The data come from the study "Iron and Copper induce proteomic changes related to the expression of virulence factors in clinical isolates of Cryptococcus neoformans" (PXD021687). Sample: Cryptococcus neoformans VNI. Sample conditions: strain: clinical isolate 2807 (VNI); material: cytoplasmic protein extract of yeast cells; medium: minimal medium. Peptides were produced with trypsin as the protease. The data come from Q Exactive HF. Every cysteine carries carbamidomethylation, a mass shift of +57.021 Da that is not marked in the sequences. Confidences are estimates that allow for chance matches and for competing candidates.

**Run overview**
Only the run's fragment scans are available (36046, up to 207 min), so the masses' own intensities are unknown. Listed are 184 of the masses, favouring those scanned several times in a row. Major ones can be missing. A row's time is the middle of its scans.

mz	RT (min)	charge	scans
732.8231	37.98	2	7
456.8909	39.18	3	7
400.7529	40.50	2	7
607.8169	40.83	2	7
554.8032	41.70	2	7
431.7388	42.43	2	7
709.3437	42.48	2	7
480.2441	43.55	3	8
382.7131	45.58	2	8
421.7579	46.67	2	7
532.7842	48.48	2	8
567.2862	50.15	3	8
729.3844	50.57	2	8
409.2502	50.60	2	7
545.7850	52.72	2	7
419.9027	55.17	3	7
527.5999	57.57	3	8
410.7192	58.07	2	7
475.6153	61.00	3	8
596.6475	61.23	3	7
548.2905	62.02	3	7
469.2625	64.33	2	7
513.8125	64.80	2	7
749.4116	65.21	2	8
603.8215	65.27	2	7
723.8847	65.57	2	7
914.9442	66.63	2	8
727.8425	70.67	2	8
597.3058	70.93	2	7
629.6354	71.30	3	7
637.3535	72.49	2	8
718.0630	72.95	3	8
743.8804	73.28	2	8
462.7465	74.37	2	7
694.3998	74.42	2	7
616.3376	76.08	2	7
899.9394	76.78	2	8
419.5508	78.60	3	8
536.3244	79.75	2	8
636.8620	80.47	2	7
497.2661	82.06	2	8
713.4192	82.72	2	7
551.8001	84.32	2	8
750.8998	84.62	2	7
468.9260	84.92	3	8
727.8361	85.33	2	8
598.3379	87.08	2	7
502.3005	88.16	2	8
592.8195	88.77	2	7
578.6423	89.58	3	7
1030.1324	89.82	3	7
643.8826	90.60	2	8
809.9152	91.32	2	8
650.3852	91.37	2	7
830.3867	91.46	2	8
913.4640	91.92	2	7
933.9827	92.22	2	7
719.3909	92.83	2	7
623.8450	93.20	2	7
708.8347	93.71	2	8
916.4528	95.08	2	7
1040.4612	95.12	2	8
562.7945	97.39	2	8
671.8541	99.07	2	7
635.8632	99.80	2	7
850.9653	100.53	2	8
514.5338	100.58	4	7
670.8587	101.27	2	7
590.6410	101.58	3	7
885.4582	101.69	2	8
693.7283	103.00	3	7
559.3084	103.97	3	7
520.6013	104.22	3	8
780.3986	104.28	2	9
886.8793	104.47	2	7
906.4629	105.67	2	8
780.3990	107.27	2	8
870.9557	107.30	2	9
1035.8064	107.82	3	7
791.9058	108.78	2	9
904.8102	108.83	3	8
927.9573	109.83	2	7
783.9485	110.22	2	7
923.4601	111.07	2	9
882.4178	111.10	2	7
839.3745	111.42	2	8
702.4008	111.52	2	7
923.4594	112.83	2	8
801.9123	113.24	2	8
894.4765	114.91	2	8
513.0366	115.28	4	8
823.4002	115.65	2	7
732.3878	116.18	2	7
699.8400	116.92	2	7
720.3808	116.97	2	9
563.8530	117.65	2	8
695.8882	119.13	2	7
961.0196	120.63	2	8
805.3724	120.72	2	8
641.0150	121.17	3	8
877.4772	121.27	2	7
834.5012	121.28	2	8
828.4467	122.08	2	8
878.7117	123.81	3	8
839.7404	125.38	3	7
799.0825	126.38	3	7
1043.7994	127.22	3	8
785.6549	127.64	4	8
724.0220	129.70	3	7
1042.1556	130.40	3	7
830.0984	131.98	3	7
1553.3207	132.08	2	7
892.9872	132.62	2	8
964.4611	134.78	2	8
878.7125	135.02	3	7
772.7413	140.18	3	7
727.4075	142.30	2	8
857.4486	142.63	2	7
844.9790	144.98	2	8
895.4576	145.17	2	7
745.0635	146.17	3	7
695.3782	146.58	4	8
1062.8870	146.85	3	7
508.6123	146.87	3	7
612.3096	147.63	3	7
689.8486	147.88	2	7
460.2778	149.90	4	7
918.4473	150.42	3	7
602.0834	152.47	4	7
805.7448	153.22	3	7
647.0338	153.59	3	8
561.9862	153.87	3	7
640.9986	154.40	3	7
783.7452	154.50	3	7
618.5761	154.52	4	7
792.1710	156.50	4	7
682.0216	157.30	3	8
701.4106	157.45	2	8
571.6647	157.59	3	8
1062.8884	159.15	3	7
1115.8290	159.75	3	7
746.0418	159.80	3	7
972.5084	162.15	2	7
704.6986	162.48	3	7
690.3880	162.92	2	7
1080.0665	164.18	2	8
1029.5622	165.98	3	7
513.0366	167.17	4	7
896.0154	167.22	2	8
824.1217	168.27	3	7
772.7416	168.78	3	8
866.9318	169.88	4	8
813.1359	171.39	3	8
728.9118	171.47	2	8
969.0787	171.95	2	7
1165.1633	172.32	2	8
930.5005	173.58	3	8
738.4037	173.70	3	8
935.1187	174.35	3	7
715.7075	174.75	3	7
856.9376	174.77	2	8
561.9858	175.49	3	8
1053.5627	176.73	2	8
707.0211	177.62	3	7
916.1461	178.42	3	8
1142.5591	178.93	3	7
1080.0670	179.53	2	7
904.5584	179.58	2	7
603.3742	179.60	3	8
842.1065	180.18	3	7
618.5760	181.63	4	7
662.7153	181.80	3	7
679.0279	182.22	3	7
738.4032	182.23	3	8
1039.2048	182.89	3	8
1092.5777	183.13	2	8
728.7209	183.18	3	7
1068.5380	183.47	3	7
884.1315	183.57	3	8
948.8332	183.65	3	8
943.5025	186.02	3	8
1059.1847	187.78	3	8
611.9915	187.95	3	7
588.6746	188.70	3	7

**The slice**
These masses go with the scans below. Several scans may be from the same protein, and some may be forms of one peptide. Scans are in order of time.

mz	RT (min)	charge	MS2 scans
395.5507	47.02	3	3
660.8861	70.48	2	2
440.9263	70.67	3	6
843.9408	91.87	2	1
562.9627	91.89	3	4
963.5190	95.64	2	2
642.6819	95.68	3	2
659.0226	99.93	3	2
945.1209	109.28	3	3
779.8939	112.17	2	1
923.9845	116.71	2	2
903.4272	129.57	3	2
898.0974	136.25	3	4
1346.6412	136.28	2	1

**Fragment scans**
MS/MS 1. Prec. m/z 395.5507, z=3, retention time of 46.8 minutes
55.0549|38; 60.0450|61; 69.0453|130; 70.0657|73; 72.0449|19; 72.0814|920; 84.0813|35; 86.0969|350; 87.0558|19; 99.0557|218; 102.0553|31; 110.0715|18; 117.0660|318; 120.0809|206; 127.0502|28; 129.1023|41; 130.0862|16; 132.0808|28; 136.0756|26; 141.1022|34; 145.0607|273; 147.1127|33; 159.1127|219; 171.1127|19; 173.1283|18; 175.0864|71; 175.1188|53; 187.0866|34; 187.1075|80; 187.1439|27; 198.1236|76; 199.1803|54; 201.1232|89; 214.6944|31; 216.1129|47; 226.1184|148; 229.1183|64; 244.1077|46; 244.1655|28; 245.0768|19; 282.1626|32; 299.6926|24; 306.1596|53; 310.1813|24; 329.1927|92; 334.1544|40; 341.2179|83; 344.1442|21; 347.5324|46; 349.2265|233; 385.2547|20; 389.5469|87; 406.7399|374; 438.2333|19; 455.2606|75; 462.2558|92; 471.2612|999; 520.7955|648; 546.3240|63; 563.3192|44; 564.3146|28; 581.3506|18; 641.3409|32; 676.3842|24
Match: GSVEDVLRPGR, probability 0.99
Assignments:
175.1188 → y1
329.1927 → y3
299.6926 → y5^2
349.2265 → y6^2
406.7399 → y7^2
471.2612 → y8^2
520.7955 → y9^2
347.5324 → y9^3
564.3146 → y10^2
145.0607 → b2
581.3506 → y5-NH3
462.2558 → y8-H2O^2
127.0502 → b2-H2O
226.1184 → b3-H2O
117.0660 → a2
389.5469 → precursor-H2O^3
159.1127 → internal-SV-CO
187.1075 → internal-SV
201.1232 → internal-VE-CO
229.1183 → internal-VE
245.0768 → internal-ED
344.1442 → internal-VED
60.0450 → immonium S
70.0657 → immonium P
72.0814 → immonium V
86.0969 → immonium L/I
102.0553 → immonium E

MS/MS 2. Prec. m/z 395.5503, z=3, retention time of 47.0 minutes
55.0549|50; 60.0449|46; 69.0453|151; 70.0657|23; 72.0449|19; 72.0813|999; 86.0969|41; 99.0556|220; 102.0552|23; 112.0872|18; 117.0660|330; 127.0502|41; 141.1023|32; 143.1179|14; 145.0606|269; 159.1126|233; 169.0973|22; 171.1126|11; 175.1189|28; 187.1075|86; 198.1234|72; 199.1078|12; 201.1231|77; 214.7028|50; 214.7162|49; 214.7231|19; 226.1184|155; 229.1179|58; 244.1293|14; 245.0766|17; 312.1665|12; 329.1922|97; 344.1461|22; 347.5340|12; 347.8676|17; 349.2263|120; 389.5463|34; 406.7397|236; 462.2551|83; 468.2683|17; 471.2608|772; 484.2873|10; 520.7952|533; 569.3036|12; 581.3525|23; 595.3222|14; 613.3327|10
The same precursor as scan 1 and at about the same time. The peaks in common include scan 1's b2, y1, y3, y6^2, y7^2, y8^2, y9^2 and y9^3.
Match: GSVEDVLRPGR, probability 0.99
Assignments:
175.1189 → y1
329.1922 → y3
349.2263 → y6^2
406.7397 → y7^2
471.2608 → y8^2
520.7952 → y9^2
347.5340 → y9^3
145.0606 → b2
244.1293 → b3
312.1665 → y3-NH3
468.2683 → y4-NH3
581.3525 → y5-NH3
462.2551 → y8-H2O^2
127.0502 → b2-H2O
226.1184 → b3-H2O
117.0660 → a2
389.5463 → precursor-H2O^3
159.1126 → internal-SV-CO
169.0973 → internal-SV-H2O
187.1075 → internal-SV
201.1231 → internal-VE-CO
229.1179 → internal-VE
245.0766 → internal-ED
344.1461 → internal-VED
484.2873 → internal-DVLR
60.0449 → immonium S
70.0657 → immonium P
72.0813 → immonium V
86.0969 → immonium L/I
102.0552 → immonium E
112.0872 → immonium R-NH3

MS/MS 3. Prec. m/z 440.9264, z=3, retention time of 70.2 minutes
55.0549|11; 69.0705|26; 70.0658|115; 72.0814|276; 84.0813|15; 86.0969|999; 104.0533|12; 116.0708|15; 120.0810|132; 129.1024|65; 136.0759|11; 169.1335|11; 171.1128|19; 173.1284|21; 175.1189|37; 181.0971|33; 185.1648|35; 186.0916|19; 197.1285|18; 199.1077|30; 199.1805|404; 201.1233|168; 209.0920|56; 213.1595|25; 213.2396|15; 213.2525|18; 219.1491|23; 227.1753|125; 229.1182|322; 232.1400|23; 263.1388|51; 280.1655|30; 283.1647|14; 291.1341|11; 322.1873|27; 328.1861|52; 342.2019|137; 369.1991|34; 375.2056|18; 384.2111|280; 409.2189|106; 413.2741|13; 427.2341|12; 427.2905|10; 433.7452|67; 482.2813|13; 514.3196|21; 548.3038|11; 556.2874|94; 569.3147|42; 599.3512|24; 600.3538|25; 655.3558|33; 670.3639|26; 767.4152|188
Match: ILDIVPTSIHGR, probability 0.99
Assignments:
175.1189 → y1
232.1400 → y2
369.1991 → y3
482.2813 → y4
569.3147 → y5
670.3639 → y6
767.4152 → y7
384.2111 → y7^2
433.7452 → y8^2
227.1753 → b2
342.2019 → b3
375.2056 → y7-H2O^2
199.1805 → a2
169.1335 → internal-VP-CO
171.1128 → internal-PT-CO
173.1284 → internal-SI-CO
181.0971 → internal-PT-H2O
185.1648 → internal-IV-CO
197.1285 → internal-VP
199.1077 → internal-PT
201.1233 → internal-SI
213.1595 → internal-IV
229.1182 → internal-LD
328.1861 → internal-DIV
70.0658 → immonium P
72.0814 → immonium V
86.0969 → immonium L/I

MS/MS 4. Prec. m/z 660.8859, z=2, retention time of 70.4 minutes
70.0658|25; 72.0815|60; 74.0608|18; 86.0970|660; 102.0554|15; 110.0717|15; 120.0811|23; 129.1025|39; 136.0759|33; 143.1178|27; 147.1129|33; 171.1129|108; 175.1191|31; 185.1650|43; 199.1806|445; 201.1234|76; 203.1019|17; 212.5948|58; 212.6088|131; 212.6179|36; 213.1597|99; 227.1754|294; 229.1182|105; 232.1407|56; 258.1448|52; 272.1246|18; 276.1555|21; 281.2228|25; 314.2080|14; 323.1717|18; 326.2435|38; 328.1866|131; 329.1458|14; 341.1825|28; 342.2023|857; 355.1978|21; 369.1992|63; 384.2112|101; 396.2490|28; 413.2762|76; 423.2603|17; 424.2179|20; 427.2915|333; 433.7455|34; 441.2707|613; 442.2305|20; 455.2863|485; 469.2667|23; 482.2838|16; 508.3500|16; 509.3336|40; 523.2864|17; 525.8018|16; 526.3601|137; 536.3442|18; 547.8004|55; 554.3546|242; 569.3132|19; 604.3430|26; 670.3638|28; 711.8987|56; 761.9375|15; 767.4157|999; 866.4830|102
Same neutral mass as scan 3, in a different charge state and at about the same time. The peaks in common include scan 3's y2, y3, y4, y5, y6, y7, y7^2 and y8^2.
Match: ILDIVPTSIHGR, probability 0.99
Assignments:
175.1191 → y1
232.1407 → y2
369.1992 → y3
482.2838 → y4
569.3132 → y5
670.3638 → y6
767.4157 → y7
384.2112 → y7^2
866.4830 → y8
433.7455 → y8^2
547.8004 → y10^2
604.3430 → y11^2
227.1754 → b2
342.2023 → b3
455.2863 → b4
554.3546 → b5
536.3442 → b5-H2O
199.1806 → a2
314.2080 → a3
427.2915 → a4
526.3601 → a5
185.1650 → internal-IV-CO
201.1234 → internal-SI
213.1597 → internal-IV
229.1182 → internal-LD
328.1866 → internal-DIV
441.2707 → internal-LDIV
70.0658 → immonium P
72.0815 → immonium V
74.0608 → immonium T
86.0970 → immonium L/I
110.0717 → immonium H

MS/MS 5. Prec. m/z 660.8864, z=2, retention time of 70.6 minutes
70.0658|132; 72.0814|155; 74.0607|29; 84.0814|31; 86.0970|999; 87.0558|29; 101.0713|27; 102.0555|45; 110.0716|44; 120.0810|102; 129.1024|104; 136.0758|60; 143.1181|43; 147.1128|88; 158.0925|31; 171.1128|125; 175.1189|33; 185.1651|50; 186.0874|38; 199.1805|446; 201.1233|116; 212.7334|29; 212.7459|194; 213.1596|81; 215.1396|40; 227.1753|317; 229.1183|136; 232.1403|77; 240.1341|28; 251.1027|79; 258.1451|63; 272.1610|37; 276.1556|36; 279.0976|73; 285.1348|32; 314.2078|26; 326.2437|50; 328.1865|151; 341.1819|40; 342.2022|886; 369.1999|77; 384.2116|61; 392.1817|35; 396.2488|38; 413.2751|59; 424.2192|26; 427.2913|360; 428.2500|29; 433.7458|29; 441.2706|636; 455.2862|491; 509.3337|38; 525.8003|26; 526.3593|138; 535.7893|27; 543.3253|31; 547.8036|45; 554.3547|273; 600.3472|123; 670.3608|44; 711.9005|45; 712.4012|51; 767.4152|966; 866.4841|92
The same neutral mass as scan 3, in a different charge state and at about the same time. Shared peaks include scan 3's b3, y1, y2, y3, y6, y7, y7^2 and y8^2.
Match: ILDIVPTSIHGR, probability 0.99
Assignments:
175.1189 → y1
232.1403 → y2
369.1999 → y3
670.3608 → y6
767.4152 → y7
384.2116 → y7^2
866.4841 → y8
433.7458 → y8^2
547.8036 → y10^2
227.1753 → b2
342.2022 → b3
455.2862 → b4
554.3547 → b5
158.0925 → y1-NH3
199.1805 → a2
314.2078 → a3
427.2913 → a4
526.3593 → a5
185.1651 → internal-IV-CO
201.1233 → internal-SI
213.1596 → internal-IV
229.1183 → internal-LD
328.1865 → internal-DIV
441.2706 → internal-LDIV
70.0658 → immonium P
72.0814 → immonium V
74.0607 → immonium T
86.0970 → immonium L/I
110.0716 → immonium H

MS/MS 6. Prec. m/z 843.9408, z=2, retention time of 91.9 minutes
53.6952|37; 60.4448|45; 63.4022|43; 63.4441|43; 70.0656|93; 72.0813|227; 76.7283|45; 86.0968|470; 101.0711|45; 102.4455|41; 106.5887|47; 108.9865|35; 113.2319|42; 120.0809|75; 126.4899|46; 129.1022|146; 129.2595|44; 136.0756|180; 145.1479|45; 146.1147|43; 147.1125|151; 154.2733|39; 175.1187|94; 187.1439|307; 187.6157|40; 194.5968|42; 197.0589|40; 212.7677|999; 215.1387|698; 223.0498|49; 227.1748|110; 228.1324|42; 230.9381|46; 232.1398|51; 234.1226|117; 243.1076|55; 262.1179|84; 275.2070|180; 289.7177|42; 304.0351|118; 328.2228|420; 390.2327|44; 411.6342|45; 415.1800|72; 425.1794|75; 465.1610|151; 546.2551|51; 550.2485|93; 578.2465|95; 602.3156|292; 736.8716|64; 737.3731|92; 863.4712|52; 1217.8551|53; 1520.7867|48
Match: TLLYGGIFGYPDDKK, probability 0.90
Assignments:
147.1125 → y1
275.2070 → y2
390.2327 → y3
602.3156 → y5
736.8716 → y13^2
215.1387 → b2
328.2228 → b3
129.1022 → y1-H2O
187.1439 → a2
227.1748 → internal-LL
228.1324 → internal-GGI
70.0656 → immonium P
86.0968 → immonium L/I
120.0809 → immonium F
136.0756 → immonium Y
737.3731 → y13^2 isotope

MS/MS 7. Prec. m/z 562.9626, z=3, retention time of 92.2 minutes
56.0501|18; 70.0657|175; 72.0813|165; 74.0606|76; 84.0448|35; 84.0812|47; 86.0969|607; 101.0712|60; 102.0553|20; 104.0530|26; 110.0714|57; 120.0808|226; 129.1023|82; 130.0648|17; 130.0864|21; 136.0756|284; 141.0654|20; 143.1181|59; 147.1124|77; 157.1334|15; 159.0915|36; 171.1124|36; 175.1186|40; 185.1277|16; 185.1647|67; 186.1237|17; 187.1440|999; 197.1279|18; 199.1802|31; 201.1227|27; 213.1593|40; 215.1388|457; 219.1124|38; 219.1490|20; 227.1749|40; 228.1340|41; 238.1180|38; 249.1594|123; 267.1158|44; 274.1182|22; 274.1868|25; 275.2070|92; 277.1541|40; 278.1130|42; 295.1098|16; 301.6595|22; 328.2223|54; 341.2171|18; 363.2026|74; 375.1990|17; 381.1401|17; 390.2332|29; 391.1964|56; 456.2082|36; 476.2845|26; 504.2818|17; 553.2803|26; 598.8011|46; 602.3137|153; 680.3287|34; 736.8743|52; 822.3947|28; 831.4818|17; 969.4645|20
Same neutral mass as scan 6, in a different charge state and at about the same time. Shared peaks include scan 6's b2, b3, y1, y2, y3, y5 and y13^2.
Match: TLLYGGIFGYPDDKK, probability 0.99
Assignments:
147.1124 → y1
74.0606 → y1^2
275.2070 → y2
390.2332 → y3
602.3137 → y5
301.6595 → y5^2
822.3947 → y7
969.4645 → y8
598.8011 → y11^2
680.3287 → y12^2
736.8743 → y13^2
215.1388 → b2
328.2223 → b3
129.1023 → y1-H2O
130.0864 → y1-NH3
197.1279 → b2-H2O
187.1440 → a2
143.1181 → internal-GI-CO
171.1124 → internal-GI
199.1802 → internal-LL-CO
227.1749 → internal-LL
228.1340 → internal-GGI
249.1594 → internal-LY-CO
277.1541 → internal-LY
278.1130 → internal-YGG
375.1990 → internal-GGIF
391.1964 → internal-LYGG
456.2082 → internal-PDDK
70.0657 → immonium P
84.0812 → immonium K-NH3
86.0969 → immonium L/I
120.0808 → immonium F
136.0756 → immonium Y

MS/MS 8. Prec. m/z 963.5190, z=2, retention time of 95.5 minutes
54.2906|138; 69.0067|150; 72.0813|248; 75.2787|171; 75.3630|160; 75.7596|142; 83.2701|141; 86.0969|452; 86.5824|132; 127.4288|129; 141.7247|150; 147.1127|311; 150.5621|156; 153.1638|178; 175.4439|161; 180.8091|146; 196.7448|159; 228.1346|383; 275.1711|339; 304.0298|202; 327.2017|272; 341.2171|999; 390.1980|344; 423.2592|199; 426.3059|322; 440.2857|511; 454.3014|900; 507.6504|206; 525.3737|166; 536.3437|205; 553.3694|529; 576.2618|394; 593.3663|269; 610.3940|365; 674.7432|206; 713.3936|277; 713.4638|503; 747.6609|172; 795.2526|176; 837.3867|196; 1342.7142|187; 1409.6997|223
Match: LINLVGLAGASNVQGEDQK, probability 0.90
Assignments:
147.1127 → y1
275.1711 → y2
390.1980 → y3
576.2618 → y5
341.2171 → b3
454.3014 → b4
553.3694 → b5
610.3940 → b6
536.3437 → b5-NH3
593.3663 → b6-NH3
426.3059 → a4
525.3737 → a5
228.1346 → internal-IN
327.2017 → internal-NLV
440.2857 → internal-INLV
72.0813 → immonium V
86.0969 → immonium L/I

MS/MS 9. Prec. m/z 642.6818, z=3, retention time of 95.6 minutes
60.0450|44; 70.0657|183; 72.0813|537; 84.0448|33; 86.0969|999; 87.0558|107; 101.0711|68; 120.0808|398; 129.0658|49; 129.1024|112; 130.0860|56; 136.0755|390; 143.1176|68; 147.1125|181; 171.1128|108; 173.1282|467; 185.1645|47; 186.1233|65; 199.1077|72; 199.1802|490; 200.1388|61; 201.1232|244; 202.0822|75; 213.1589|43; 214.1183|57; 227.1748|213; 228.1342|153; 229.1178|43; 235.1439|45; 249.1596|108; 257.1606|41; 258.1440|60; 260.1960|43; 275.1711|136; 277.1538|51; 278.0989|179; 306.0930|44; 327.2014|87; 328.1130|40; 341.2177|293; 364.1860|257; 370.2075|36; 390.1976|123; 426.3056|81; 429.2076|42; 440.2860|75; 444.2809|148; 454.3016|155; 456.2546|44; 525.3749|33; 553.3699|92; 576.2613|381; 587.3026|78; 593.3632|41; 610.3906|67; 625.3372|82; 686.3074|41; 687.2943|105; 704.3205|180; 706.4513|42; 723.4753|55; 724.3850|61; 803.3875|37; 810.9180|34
The same neutral mass as scan 8, in a different charge state and at about the same time. Shared peaks include that scan's b3, b4, b5, b6, y1, y2, y3 and y5.
Match: LINLVGLAGASNVQGEDQK, probability 0.99
Assignments:
147.1125 → y1
275.1711 → y2
390.1976 → y3
576.2613 → y5
704.3205 → y6
803.3875 → y7
227.1748 → b2
341.2177 → b3
454.3016 → b4
553.3699 → b5
610.3906 → b6
723.4753 → b7
129.1024 → y1-H2O
130.0860 → y1-NH3
257.1606 → y2-H2O
258.1440 → y2-NH3
686.3074 → y6-H2O
687.2943 → y6-NH3
593.3632 → b6-NH3
706.4513 → b7-NH3
199.1802 → a2
426.3056 → a4
525.3749 → a5
129.0658 → internal-AG
143.1176 → internal-GL-CO
171.1128 → internal-GL
185.1645 → internal-LV-CO
186.1233 → internal-NV-CO
200.1388 → internal-IN-CO
202.0822 → internal-SN
213.1589 → internal-LV
214.1183 → internal-NV
228.1342 → internal-IN
327.2014 → internal-NLV
429.2076 → internal-SNVQ
440.2860 → internal-INLV
60.0450 → immonium S
72.0813 → immonium V
84.0448 → immonium E-H2O
86.0969 → immonium L/I
87.0558 → immonium N
101.0711 → immonium Q

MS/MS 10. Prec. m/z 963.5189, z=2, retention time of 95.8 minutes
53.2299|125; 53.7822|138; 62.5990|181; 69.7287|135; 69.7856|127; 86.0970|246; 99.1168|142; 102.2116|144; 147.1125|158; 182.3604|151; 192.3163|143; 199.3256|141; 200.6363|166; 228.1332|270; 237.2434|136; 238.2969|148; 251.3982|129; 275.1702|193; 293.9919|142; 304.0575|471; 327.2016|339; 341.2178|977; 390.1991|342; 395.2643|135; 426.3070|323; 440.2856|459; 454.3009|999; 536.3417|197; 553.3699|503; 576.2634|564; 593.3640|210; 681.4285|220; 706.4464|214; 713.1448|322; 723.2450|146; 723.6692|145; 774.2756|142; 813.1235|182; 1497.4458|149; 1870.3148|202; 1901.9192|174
The same precursor as scan 8 and at about the same time. The peaks in common include scan 8's b3, b4, b5, y1, y2, y3 and y5.
Match: LINLVGLAGASNVQGEDQK, probability 0.90
Assignments:
147.1125 → y1
275.1702 → y2
390.1991 → y3
576.2634 → y5
341.2178 → b3
454.3009 → b4
553.3699 → b5
536.3417 → b5-NH3
593.3640 → b6-NH3
706.4464 → b7-NH3
426.3070 → a4
228.1332 → internal-IN
327.2016 → internal-NLV
440.2856 → internal-INLV
86.0970 → immonium L/I

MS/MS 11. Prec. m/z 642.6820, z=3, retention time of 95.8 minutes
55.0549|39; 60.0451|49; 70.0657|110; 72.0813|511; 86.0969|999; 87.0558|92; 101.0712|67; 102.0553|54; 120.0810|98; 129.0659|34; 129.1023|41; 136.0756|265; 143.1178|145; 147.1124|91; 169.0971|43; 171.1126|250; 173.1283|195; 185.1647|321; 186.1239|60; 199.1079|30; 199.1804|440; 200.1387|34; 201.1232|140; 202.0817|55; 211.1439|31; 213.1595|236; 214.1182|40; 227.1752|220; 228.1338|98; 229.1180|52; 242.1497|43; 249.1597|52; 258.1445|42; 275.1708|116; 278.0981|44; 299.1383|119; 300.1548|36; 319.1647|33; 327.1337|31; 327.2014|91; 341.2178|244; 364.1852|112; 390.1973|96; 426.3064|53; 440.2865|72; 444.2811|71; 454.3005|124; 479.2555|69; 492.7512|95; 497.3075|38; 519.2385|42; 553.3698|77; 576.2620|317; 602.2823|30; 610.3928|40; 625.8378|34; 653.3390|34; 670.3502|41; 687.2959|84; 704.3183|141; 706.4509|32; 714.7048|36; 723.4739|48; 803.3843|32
The same precursor as scan 9 and at about the same time. The peaks in common include scan 9's b6, b7, y1, y2, y3, y5, y6 and y7.
Match: LINLVGLAGASNVQGEDQK, probability 0.99
Assignments:
147.1124 → y1
275.1708 → y2
390.1973 → y3
519.2385 → y4
576.2620 → y5
704.3183 → y6
803.3843 → y7
602.2823 → y12^2
227.1752 → b2
341.2178 → b3
454.3005 → b4
553.3698 → b5
610.3928 → b6
723.4739 → b7
129.1023 → y1-H2O
258.1445 → y2-NH3
687.2959 → y6-NH3
706.4509 → b7-NH3
199.1804 → a2
426.3064 → a4
129.0659 → internal-AG
143.1178 → internal-GL-CO
171.1126 → internal-GL
185.1647 → internal-LV-CO
186.1239 → internal-NV-CO
200.1387 → internal-IN-CO
202.0817 → internal-SN
213.1595 → internal-LV
214.1182 → internal-NV
228.1338 → internal-IN
242.1497 → internal-GLA
327.2014 → internal-NLV
440.2865 → internal-INLV
60.0451 → immonium S
72.0813 → immonium V
86.0969 → immonium L/I
87.0558 → immonium N
101.0712 → immonium Q
102.0553 → immonium E

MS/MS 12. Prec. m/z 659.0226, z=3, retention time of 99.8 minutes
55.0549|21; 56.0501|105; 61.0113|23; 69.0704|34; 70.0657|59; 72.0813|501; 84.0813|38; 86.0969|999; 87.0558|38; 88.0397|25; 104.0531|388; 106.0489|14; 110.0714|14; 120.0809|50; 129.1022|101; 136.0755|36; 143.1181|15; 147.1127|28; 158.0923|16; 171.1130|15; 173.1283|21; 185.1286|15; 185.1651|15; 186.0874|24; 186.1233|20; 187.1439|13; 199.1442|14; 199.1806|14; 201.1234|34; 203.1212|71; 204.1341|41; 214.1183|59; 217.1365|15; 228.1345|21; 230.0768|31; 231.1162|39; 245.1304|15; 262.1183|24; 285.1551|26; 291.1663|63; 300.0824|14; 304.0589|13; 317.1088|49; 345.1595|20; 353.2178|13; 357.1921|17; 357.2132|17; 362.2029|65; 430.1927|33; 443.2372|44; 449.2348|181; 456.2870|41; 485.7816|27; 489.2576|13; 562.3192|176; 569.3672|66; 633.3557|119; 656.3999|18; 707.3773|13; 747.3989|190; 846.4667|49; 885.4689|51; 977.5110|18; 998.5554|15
Match: KLDVLSNDIMVNALSASGK, probability 0.99
Assignments:
147.1127 → y1
204.1341 → y2
291.1663 → y3
362.2029 → y4
449.2348 → y5
562.3192 → y6
633.3557 → y7
747.3989 → y8
846.4667 → y9
977.5110 → y10
489.2576 → y10^2
357.2132 → b3
569.3672 → b5
656.3999 → b6
885.4689 → b8
443.2372 → b8^2
998.5554 → b9
707.3773 → b13^2
129.1022 → y1-H2O
186.1233 → y2-H2O
158.0923 → internal-NA-CO
173.1283 → internal-LS-CO
185.1286 → internal-AL
186.0874 → internal-NA
201.1234 → internal-LS
203.1212 → internal-MV-CO
214.1183 → internal-VN
217.1365 → internal-IM-CO
230.0768 → internal-ND
231.1162 → internal-MV
245.1304 → internal-IM
285.1551 → internal-VNA
317.1088 → internal-SND
345.1595 → internal-MVN
430.1927 → internal-LSND
72.0813 → immonium V
84.0813 → immonium K-NH3
86.0969 → immonium L/I
87.0558 → immonium N
88.0397 → immonium D
104.0531 → immonium M

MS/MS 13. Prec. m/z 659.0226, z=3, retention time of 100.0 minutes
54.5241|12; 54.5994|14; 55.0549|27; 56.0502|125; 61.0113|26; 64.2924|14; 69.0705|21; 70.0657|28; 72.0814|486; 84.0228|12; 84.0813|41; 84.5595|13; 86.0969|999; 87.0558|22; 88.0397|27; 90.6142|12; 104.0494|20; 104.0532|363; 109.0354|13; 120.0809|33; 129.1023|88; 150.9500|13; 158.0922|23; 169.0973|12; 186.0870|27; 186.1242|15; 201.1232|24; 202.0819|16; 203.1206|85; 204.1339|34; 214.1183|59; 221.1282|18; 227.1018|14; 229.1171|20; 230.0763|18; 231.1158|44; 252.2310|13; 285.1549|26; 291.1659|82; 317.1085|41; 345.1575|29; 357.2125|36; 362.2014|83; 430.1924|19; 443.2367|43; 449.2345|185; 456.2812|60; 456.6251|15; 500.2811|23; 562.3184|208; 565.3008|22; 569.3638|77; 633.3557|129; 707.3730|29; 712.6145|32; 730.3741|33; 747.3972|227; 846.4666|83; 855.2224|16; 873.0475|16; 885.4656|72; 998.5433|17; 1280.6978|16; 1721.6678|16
The same precursor as scan 12 and at about the same time. Recurring here: that scan's y2, y3, y4, y5, y6, y7, y8 and y9.
Match: KLDVLSNDIMVNALSASGK, probability 0.99
Assignments:
204.1339 → y2
291.1659 → y3
362.2014 → y4
449.2345 → y5
562.3184 → y6
633.3557 → y7
747.3972 → y8
846.4666 → y9
357.2125 → b3
456.2812 → b4
569.3638 → b5
885.4656 → b8
443.2367 → b8^2
998.5433 → b9
565.3008 → b10^2
707.3730 → b13^2
129.1023 → y1-H2O
186.1242 → y2-H2O
730.3741 → y8-NH3
158.0922 → internal-NA-CO
186.0870 → internal-NA
201.1232 → internal-LS
202.0819 → internal-SN
203.1206 → internal-MV-CO
214.1183 → internal-VN
229.1171 → internal-LD
230.0763 → internal-ND
231.1158 → internal-MV
285.1549 → internal-VNA
317.1085 → internal-SND
345.1575 → internal-MVN
430.1924 → internal-LSND
72.0814 → immonium V
84.0813 → immonium K-NH3
86.0969 → immonium L/I
87.0558 → immonium N
88.0397 → immonium D
104.0532 → immonium M

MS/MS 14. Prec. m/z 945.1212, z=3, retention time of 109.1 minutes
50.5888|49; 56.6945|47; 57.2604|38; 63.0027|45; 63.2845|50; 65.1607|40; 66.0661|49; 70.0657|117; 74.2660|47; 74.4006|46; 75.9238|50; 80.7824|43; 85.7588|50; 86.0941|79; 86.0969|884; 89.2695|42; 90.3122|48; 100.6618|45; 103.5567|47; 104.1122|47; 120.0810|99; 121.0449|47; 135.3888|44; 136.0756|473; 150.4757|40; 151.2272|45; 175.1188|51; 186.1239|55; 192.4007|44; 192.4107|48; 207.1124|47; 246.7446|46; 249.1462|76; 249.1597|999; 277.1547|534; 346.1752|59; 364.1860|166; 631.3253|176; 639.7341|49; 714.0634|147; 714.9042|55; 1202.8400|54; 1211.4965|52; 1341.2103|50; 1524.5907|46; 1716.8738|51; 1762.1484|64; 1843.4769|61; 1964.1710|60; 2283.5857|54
Match: IYSFNEGNSLHFYPPTNDYLNSIK, probability 0.60
Assignments:
631.3253 → y11^2
277.1547 → b2
364.1860 → b3
346.1752 → b3-H2O
249.1597 → a2
70.0657 → immonium P
86.0969 → immonium L/I
120.0810 → immonium F
136.0756 → immonium Y

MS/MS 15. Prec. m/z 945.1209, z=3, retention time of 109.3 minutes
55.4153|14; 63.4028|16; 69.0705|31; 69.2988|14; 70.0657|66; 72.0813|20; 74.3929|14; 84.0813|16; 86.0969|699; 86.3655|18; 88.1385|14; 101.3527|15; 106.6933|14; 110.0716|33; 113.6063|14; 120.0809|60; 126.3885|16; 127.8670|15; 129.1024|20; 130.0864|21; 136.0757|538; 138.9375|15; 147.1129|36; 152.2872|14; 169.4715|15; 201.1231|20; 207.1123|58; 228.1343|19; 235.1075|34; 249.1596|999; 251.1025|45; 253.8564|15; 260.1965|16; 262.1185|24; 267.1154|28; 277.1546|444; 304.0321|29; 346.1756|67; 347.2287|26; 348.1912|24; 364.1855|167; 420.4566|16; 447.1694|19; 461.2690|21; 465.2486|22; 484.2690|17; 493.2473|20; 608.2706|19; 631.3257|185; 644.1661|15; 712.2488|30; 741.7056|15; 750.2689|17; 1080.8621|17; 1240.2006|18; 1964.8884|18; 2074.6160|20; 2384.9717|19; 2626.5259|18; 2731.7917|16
Match: IYSFNEGNSLHFYPPTNDYLNSIK, probability 0.90
Assignments:
147.1129 → y1
260.1965 → y2
347.2287 → y3
461.2690 → y4
631.3257 → y11^2
277.1546 → b2
364.1855 → b3
129.1024 → y1-H2O
130.0864 → y1-NH3
346.1756 → b3-H2O
493.2473 → b4-H2O
608.2706 → b5-NH3
1964.8884 → b17-NH3
249.1596 → a2
201.1231 → internal-SL
207.1123 → internal-SF-CO
228.1343 → internal-LN
235.1075 → internal-SF
251.1025 → internal-YS
262.1185 → internal-FN
70.0657 → immonium P
84.0813 → immonium K-NH3
86.0969 → immonium L/I
110.0716 → immonium H
120.0809 → immonium F
136.0757 → immonium Y

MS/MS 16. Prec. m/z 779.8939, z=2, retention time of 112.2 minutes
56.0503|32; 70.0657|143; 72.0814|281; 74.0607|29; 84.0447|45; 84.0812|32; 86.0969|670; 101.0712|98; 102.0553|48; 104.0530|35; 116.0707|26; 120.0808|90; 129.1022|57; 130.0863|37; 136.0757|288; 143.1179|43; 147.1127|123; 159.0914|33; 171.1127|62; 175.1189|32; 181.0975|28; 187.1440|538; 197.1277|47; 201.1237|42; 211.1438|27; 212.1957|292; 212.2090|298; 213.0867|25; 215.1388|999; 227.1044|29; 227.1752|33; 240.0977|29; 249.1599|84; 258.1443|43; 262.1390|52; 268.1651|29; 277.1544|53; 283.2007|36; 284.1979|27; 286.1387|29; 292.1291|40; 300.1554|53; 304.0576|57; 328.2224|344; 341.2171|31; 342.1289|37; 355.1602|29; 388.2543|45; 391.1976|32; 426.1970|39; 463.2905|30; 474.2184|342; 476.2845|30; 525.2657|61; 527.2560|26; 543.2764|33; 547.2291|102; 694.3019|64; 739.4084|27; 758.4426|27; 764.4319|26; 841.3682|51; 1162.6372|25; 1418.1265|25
Compared with scan 7, the neutral mass is about 128.09 Da lighter. Shared peaks include scan 7's b2, b3 and y1. Moved by the same mass: that scan's y3 to 262.1390 (y2 here), y5 to 474.2184 (y4 here), y7 to 694.3019 (y6 here), y8 to 841.3682 (y7 here).
Match: TLLYGGIFGYPDDK, probability 0.99
Assignments:
147.1127 → y1
262.1390 → y2
474.2184 → y4
694.3019 → y6
841.3682 → y7
215.1388 → b2
328.2224 → b3
129.1022 → y1-H2O
130.0863 → y1-NH3
197.1277 → b2-H2O
74.0607 → a1
187.1440 → a2
143.1179 → internal-GI-CO
171.1127 → internal-GI
213.0867 → internal-PD
227.1752 → internal-LL
249.1599 → internal-LY-CO
277.1544 → internal-LY
391.1976 → internal-LYGG
70.0657 → immonium P
84.0812 → immonium K-NH3
86.0969 → immonium L/I
120.0808 → immonium F
136.0757 → immonium Y

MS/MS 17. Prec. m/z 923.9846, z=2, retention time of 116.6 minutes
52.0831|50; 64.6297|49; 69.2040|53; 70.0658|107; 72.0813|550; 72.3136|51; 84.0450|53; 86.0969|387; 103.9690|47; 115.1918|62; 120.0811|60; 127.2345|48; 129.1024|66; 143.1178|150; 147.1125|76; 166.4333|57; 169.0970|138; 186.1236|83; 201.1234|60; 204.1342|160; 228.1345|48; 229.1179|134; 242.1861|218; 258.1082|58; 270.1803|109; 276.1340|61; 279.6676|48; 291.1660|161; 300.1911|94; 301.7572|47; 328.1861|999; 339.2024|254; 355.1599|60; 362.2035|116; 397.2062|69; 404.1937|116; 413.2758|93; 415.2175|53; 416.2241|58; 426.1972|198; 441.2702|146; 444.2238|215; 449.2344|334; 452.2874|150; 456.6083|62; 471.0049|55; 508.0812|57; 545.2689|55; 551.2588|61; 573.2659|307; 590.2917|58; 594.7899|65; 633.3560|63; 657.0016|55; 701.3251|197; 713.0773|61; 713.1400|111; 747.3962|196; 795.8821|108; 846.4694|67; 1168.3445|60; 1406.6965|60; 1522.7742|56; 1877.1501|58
Compared with scan 12, this peptide measures about 128.09 Da lighter. Shared peaks include that scan's y1, y2, y3, y4, y5, y7, y8 and y9. Moved by the same mass: that scan's b3 to 229.1179 (b2 here), b5 to 441.2702 (b4 here).
Match: LDVLSNDIMVNALSASGK, probability 0.99
Assignments:
147.1125 → y1
204.1342 → y2
291.1660 → y3
362.2035 → y4
449.2344 → y5
633.3560 → y7
747.3962 → y8
846.4694 → y9
1406.6965 → y14
229.1179 → b2
328.1861 → b3
441.2702 → b4
129.1024 → y1-H2O
186.1236 → y2-H2O
201.1234 → a2
300.1911 → a3
413.2758 → a4
415.2175 → internal-DVLS
72.0813 → immonium V
86.0969 → immonium L/I

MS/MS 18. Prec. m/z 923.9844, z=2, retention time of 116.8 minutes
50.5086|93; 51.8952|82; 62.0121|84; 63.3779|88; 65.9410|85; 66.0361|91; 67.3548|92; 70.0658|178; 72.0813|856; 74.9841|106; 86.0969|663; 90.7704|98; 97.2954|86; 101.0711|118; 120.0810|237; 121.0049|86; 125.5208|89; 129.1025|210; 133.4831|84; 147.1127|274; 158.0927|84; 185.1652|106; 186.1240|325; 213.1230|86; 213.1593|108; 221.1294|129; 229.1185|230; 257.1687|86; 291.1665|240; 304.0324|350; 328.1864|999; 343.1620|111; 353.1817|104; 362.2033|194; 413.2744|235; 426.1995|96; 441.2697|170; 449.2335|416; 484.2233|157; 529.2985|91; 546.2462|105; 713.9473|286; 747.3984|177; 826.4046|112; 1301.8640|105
Same precursor as scan 17 and at about the same time. Shared peaks include that scan's b2, b3, b4, y1, y3, y4, y5 and y8.
Match: LDVLSNDIMVNALSASGK, probability 0.90
Assignments:
147.1127 → y1
291.1665 → y3
362.2033 → y4
449.2335 → y5
747.3984 → y8
229.1185 → b2
328.1864 → b3
441.2697 → b4
129.1025 → y1-H2O
186.1240 → y2-H2O
413.2744 → a4
185.1652 → internal-VL-CO
213.1593 → internal-VL
343.1620 → internal-NDI
72.0813 → immonium V
86.0969 → immonium L/I

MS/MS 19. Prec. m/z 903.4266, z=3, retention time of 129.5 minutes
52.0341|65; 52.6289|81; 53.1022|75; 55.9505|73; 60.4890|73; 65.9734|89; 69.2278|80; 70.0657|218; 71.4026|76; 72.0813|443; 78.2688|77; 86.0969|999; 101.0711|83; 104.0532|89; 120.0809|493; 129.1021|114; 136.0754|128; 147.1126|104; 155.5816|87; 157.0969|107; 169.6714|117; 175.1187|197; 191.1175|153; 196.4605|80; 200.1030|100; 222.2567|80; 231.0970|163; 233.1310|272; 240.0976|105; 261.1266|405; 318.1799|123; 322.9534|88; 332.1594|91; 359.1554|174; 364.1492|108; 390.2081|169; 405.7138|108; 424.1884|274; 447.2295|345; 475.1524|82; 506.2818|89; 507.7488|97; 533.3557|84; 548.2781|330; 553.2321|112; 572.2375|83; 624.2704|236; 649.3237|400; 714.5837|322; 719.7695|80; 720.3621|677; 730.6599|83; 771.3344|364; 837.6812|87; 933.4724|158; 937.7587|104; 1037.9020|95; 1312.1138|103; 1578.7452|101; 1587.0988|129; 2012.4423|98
Match: M[Oxidation]LYEAFPMSFLTEQAGGVATTGSQR, probability 0.99
Assignments:
175.1187 → y1
390.2081 → y3
447.2295 → y4
548.2781 → y5
649.3237 → y6
720.3621 → y7
933.4724 → y10
261.1266 → b2
424.1884 → b3
553.2321 → b4
624.2704 → b5
771.3344 → b6
233.1310 → a2
129.1021 → internal-GV-CO
157.0969 → internal-GV
200.1030 → internal-QA
231.0970 → internal-TE
359.1554 → internal-TEQ
364.1492 → internal-YEA
70.0657 → immonium P
72.0813 → immonium V
86.0969 → immonium L/I
101.0711 → immonium Q
104.0532 → immonium M
120.0809 → immonium F
136.0754 → immonium Y

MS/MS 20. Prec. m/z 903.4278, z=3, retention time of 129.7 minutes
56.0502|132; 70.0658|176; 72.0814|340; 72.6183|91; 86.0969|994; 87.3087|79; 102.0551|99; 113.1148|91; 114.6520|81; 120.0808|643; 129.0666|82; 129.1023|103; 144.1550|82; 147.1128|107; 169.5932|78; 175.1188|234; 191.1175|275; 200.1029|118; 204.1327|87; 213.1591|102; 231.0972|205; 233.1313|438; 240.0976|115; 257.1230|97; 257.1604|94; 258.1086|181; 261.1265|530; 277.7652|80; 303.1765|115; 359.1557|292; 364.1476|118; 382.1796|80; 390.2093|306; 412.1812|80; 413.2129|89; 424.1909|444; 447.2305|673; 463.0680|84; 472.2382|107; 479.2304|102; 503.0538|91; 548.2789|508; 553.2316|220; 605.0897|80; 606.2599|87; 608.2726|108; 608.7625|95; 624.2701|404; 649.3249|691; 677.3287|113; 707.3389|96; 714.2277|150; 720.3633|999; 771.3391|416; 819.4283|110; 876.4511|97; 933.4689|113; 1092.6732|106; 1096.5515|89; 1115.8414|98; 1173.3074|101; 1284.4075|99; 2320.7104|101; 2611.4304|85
The same precursor as scan 19 and at about the same time. The peaks in common include scan 19's b6, y1, y3, y4, y5, y6, y7 and y10.
Match: M[Oxidation]LYEAFPMSFLTEQAGGVATTGSQR, probability 0.99
Assignments:
175.1188 → y1
303.1765 → y2
390.2093 → y3
447.2305 → y4
548.2789 → y5
649.3249 → y6
720.3633 → y7
819.4283 → y8
876.4511 → y9
933.4689 → y10
261.1265 → b2
424.1909 → b3
553.2316 → b4
624.2701 → b5
771.3391 → b6
606.2599 → b5-H2O
707.3389 → b6-CH4SO
233.1313 → a2
129.0666 → internal-AG
200.1029 → internal-QA
231.0972 → internal-TE
240.0976 → internal-EQ-H2O
257.1230 → internal-QAG
258.1086 → internal-EQ
359.1557 → internal-TEQ
364.1476 → internal-YEA
472.2382 → internal-LTEQ
479.2304 → internal-MSFL
677.3287 → internal-PMSFLT
70.0658 → immonium P
72.0814 → immonium V
86.0969 → immonium L/I
102.0551 → immonium E
120.0808 → immonium F

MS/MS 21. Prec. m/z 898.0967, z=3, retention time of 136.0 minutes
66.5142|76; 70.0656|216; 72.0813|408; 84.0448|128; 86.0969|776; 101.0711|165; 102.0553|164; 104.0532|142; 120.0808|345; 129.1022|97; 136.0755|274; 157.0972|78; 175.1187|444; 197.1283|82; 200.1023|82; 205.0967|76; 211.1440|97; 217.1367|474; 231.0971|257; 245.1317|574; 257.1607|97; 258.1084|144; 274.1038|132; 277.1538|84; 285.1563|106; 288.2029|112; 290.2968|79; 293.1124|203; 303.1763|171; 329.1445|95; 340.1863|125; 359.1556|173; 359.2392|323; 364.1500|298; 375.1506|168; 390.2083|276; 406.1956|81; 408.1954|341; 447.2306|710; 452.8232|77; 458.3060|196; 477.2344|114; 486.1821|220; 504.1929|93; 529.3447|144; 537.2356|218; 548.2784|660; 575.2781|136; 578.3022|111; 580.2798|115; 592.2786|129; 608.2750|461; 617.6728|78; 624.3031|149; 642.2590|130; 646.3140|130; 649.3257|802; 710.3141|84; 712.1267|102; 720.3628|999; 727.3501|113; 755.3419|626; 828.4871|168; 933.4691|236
Relative to scan 19, the neutral mass is about 15.99 Da lighter. Recurring here: that scan's y1, y3, y4, y5, y6, y7 and y10. Moved by the same mass: that scan's b2 to 245.1317, b3 to 408.1954, b4 to 537.2356, b5 to 608.2750, b6 to 755.3419.
Match: MLYEAFPMSFLTEQAGGVATTGSQR, probability 0.99
Assignments:
175.1187 → y1
303.1763 → y2
390.2083 → y3
447.2306 → y4
548.2784 → y5
649.3257 → y6
720.3628 → y7
933.4691 → y10
245.1317 → b2
408.1954 → b3
537.2356 → b4
608.2750 → b5
755.3419 → b6
217.1367 → a2
580.2798 → a5
727.3501 → a6
129.1022 → internal-GV-CO
157.0972 → internal-GV
200.1023 → internal-QA
231.0971 → internal-TE
258.1084 → internal-EQ
277.1538 → internal-LY
285.1563 → internal-AGGV
293.1124 → internal-YE
329.1445 → internal-EQA
359.1556 → internal-TEQ
364.1500 → internal-YEA
406.1956 → internal-LYE
477.2344 → internal-LYEA
70.0656 → immonium P
72.0813 → immonium V
84.0448 → immonium E-H2O
86.0969 → immonium L/I
101.0711 → immonium Q
102.0553 → immonium E
104.0532 → immonium M
120.0808 → immonium F
136.0755 → immonium Y

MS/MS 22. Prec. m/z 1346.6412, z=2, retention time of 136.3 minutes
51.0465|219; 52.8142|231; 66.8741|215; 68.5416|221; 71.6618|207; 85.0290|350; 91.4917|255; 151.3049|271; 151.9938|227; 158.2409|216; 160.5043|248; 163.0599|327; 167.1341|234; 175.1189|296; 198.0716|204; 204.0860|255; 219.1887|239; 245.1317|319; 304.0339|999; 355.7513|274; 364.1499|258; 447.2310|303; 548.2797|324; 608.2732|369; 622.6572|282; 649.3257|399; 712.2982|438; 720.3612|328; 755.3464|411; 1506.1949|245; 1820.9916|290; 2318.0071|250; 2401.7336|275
Same neutral mass as scan 21, in a different charge state and at about the same time. The peaks in common include that scan's b2, b5, b6, y1, y4, y5, y6 and y7.
Match: MLYEAFPMSFLTEQAGGVATTGSQR, probability 0.90
Assignments:
175.1189 → y1
447.2310 → y4
548.2797 → y5
649.3257 → y6
720.3612 → y7
245.1317 → b2
608.2732 → b5
755.3464 → b6
364.1499 → internal-YEA

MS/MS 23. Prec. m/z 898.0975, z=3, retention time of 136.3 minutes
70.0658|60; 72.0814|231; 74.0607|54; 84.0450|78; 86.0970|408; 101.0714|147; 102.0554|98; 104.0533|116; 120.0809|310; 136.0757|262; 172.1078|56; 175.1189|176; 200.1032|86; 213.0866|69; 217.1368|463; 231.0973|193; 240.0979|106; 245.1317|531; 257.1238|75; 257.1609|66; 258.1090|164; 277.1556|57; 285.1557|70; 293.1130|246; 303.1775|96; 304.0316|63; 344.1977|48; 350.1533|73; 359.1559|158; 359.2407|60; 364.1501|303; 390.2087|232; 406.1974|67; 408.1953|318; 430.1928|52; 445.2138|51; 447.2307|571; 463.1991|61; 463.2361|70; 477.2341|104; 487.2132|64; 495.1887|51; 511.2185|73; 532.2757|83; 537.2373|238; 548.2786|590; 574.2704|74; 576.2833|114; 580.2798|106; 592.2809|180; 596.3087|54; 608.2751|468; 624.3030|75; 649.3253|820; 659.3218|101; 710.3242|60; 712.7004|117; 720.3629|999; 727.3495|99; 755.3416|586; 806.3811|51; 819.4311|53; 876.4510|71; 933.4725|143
Same precursor as scan 21 and at about the same time. Shared peaks include scan 21's y1, y2, y3, y4, y5, y6, y7 and y10.
Match: MLYEAFPMSFLTEQAGGVATTGSQR, probability 0.99
Assignments:
175.1189 → y1
303.1775 → y2
390.2087 → y3
447.2307 → y4
548.2786 → y5
649.3253 → y6
720.3629 → y7
819.4311 → y8
876.4510 → y9
933.4725 → y10
245.1317 → b2
408.1953 → b3
537.2373 → b4
608.2751 → b5
755.3416 → b6
217.1368 → a2
580.2798 → a5
727.3495 → a6
172.1078 → internal-QA-CO
200.1032 → internal-QA
213.0866 → internal-TE-H2O
231.0973 → internal-TE
240.0979 → internal-EQ-H2O
257.1238 → internal-QAG
258.1090 → internal-EQ
277.1556 → internal-LY
285.1557 → internal-AGGV
293.1130 → internal-YE
359.1559 → internal-TEQ
364.1501 → internal-YEA
406.1974 → internal-LYE
430.1928 → internal-TEQA
463.1991 → internal-FPMS
477.2341 → internal-LYEA
511.2185 → internal-YEAF
576.2833 → internal-PMSFL
70.0658 → immonium P
72.0814 → immonium V
74.0607 → immonium T
84.0450 → immonium E-H2O
86.0970 → immonium L/I
101.0714 → immonium Q
102.0554 → immonium E
104.0533 → immonium M
120.0809 → immonium F
136.0757 → immonium Y

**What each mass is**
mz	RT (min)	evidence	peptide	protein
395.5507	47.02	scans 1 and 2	GSVEDVLRPGR	Fructose-1,6-bisphosphatase (J9VKH0)
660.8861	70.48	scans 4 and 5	ILDIVPTSIHGR	Fructose-1,6-bisphosphatase (J9VKH0)
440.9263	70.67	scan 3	ILDIVPTSIHGR	Fructose-1,6-bisphosphatase (J9VKH0)
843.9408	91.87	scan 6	TLLYGGIFGYPDDKK	Fructose-1,6-bisphosphatase (J9VKH0)
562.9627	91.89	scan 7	TLLYGGIFGYPDDKK	Fructose-1,6-bisphosphatase (J9VKH0)
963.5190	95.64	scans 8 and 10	LINLVGLAGASNVQGEDQK	Fructose-1,6-bisphosphatase (J9VKH0)
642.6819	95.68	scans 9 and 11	LINLVGLAGASNVQGEDQK	Fructose-1,6-bisphosphatase (J9VKH0)
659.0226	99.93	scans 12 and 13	KLDVLSNDIMVNALSASGK	Fructose-1,6-bisphosphatase (J9VKH0)
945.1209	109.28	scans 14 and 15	IYSFNEGNSLHFYPPTNDYLNSIK	Fructose-1,6-bisphosphatase (J9VKH0)
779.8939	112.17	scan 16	TLLYGGIFGYPDDK	Fructose-1,6-bisphosphatase (J9VKH0)
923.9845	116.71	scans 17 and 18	LDVLSNDIMVNALSASGK	Fructose-1,6-bisphosphatase (J9VKH0)
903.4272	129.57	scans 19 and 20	M[Oxidation]LYEAFPMSFLTEQAGGVATTGSQR	Fructose-1,6-bisphosphatase (J9VKH0)
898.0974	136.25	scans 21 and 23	MLYEAFPMSFLTEQAGGVATTGSQR	Fructose-1,6-bisphosphatase (J9VKH0)
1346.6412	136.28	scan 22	MLYEAFPMSFLTEQAGGVATTGSQR	Fructose-1,6-bisphosphatase (J9VKH0)

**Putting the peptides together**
- Scans 1, 2, 3, 4, 5, 6, 7, 8, 9, 10, 11, 12, 13, 15, 16, 17, 18, 19, 20, 21, 22 and 23: 9 peptides of Fructose-1,6-bisphosphatase (CNAG_00057, J9VKH0). These scans cover residues 64-101, 157-167, 218-241, 264-278 and 286-322 of its 350 residues. Scan 14 may belong here too.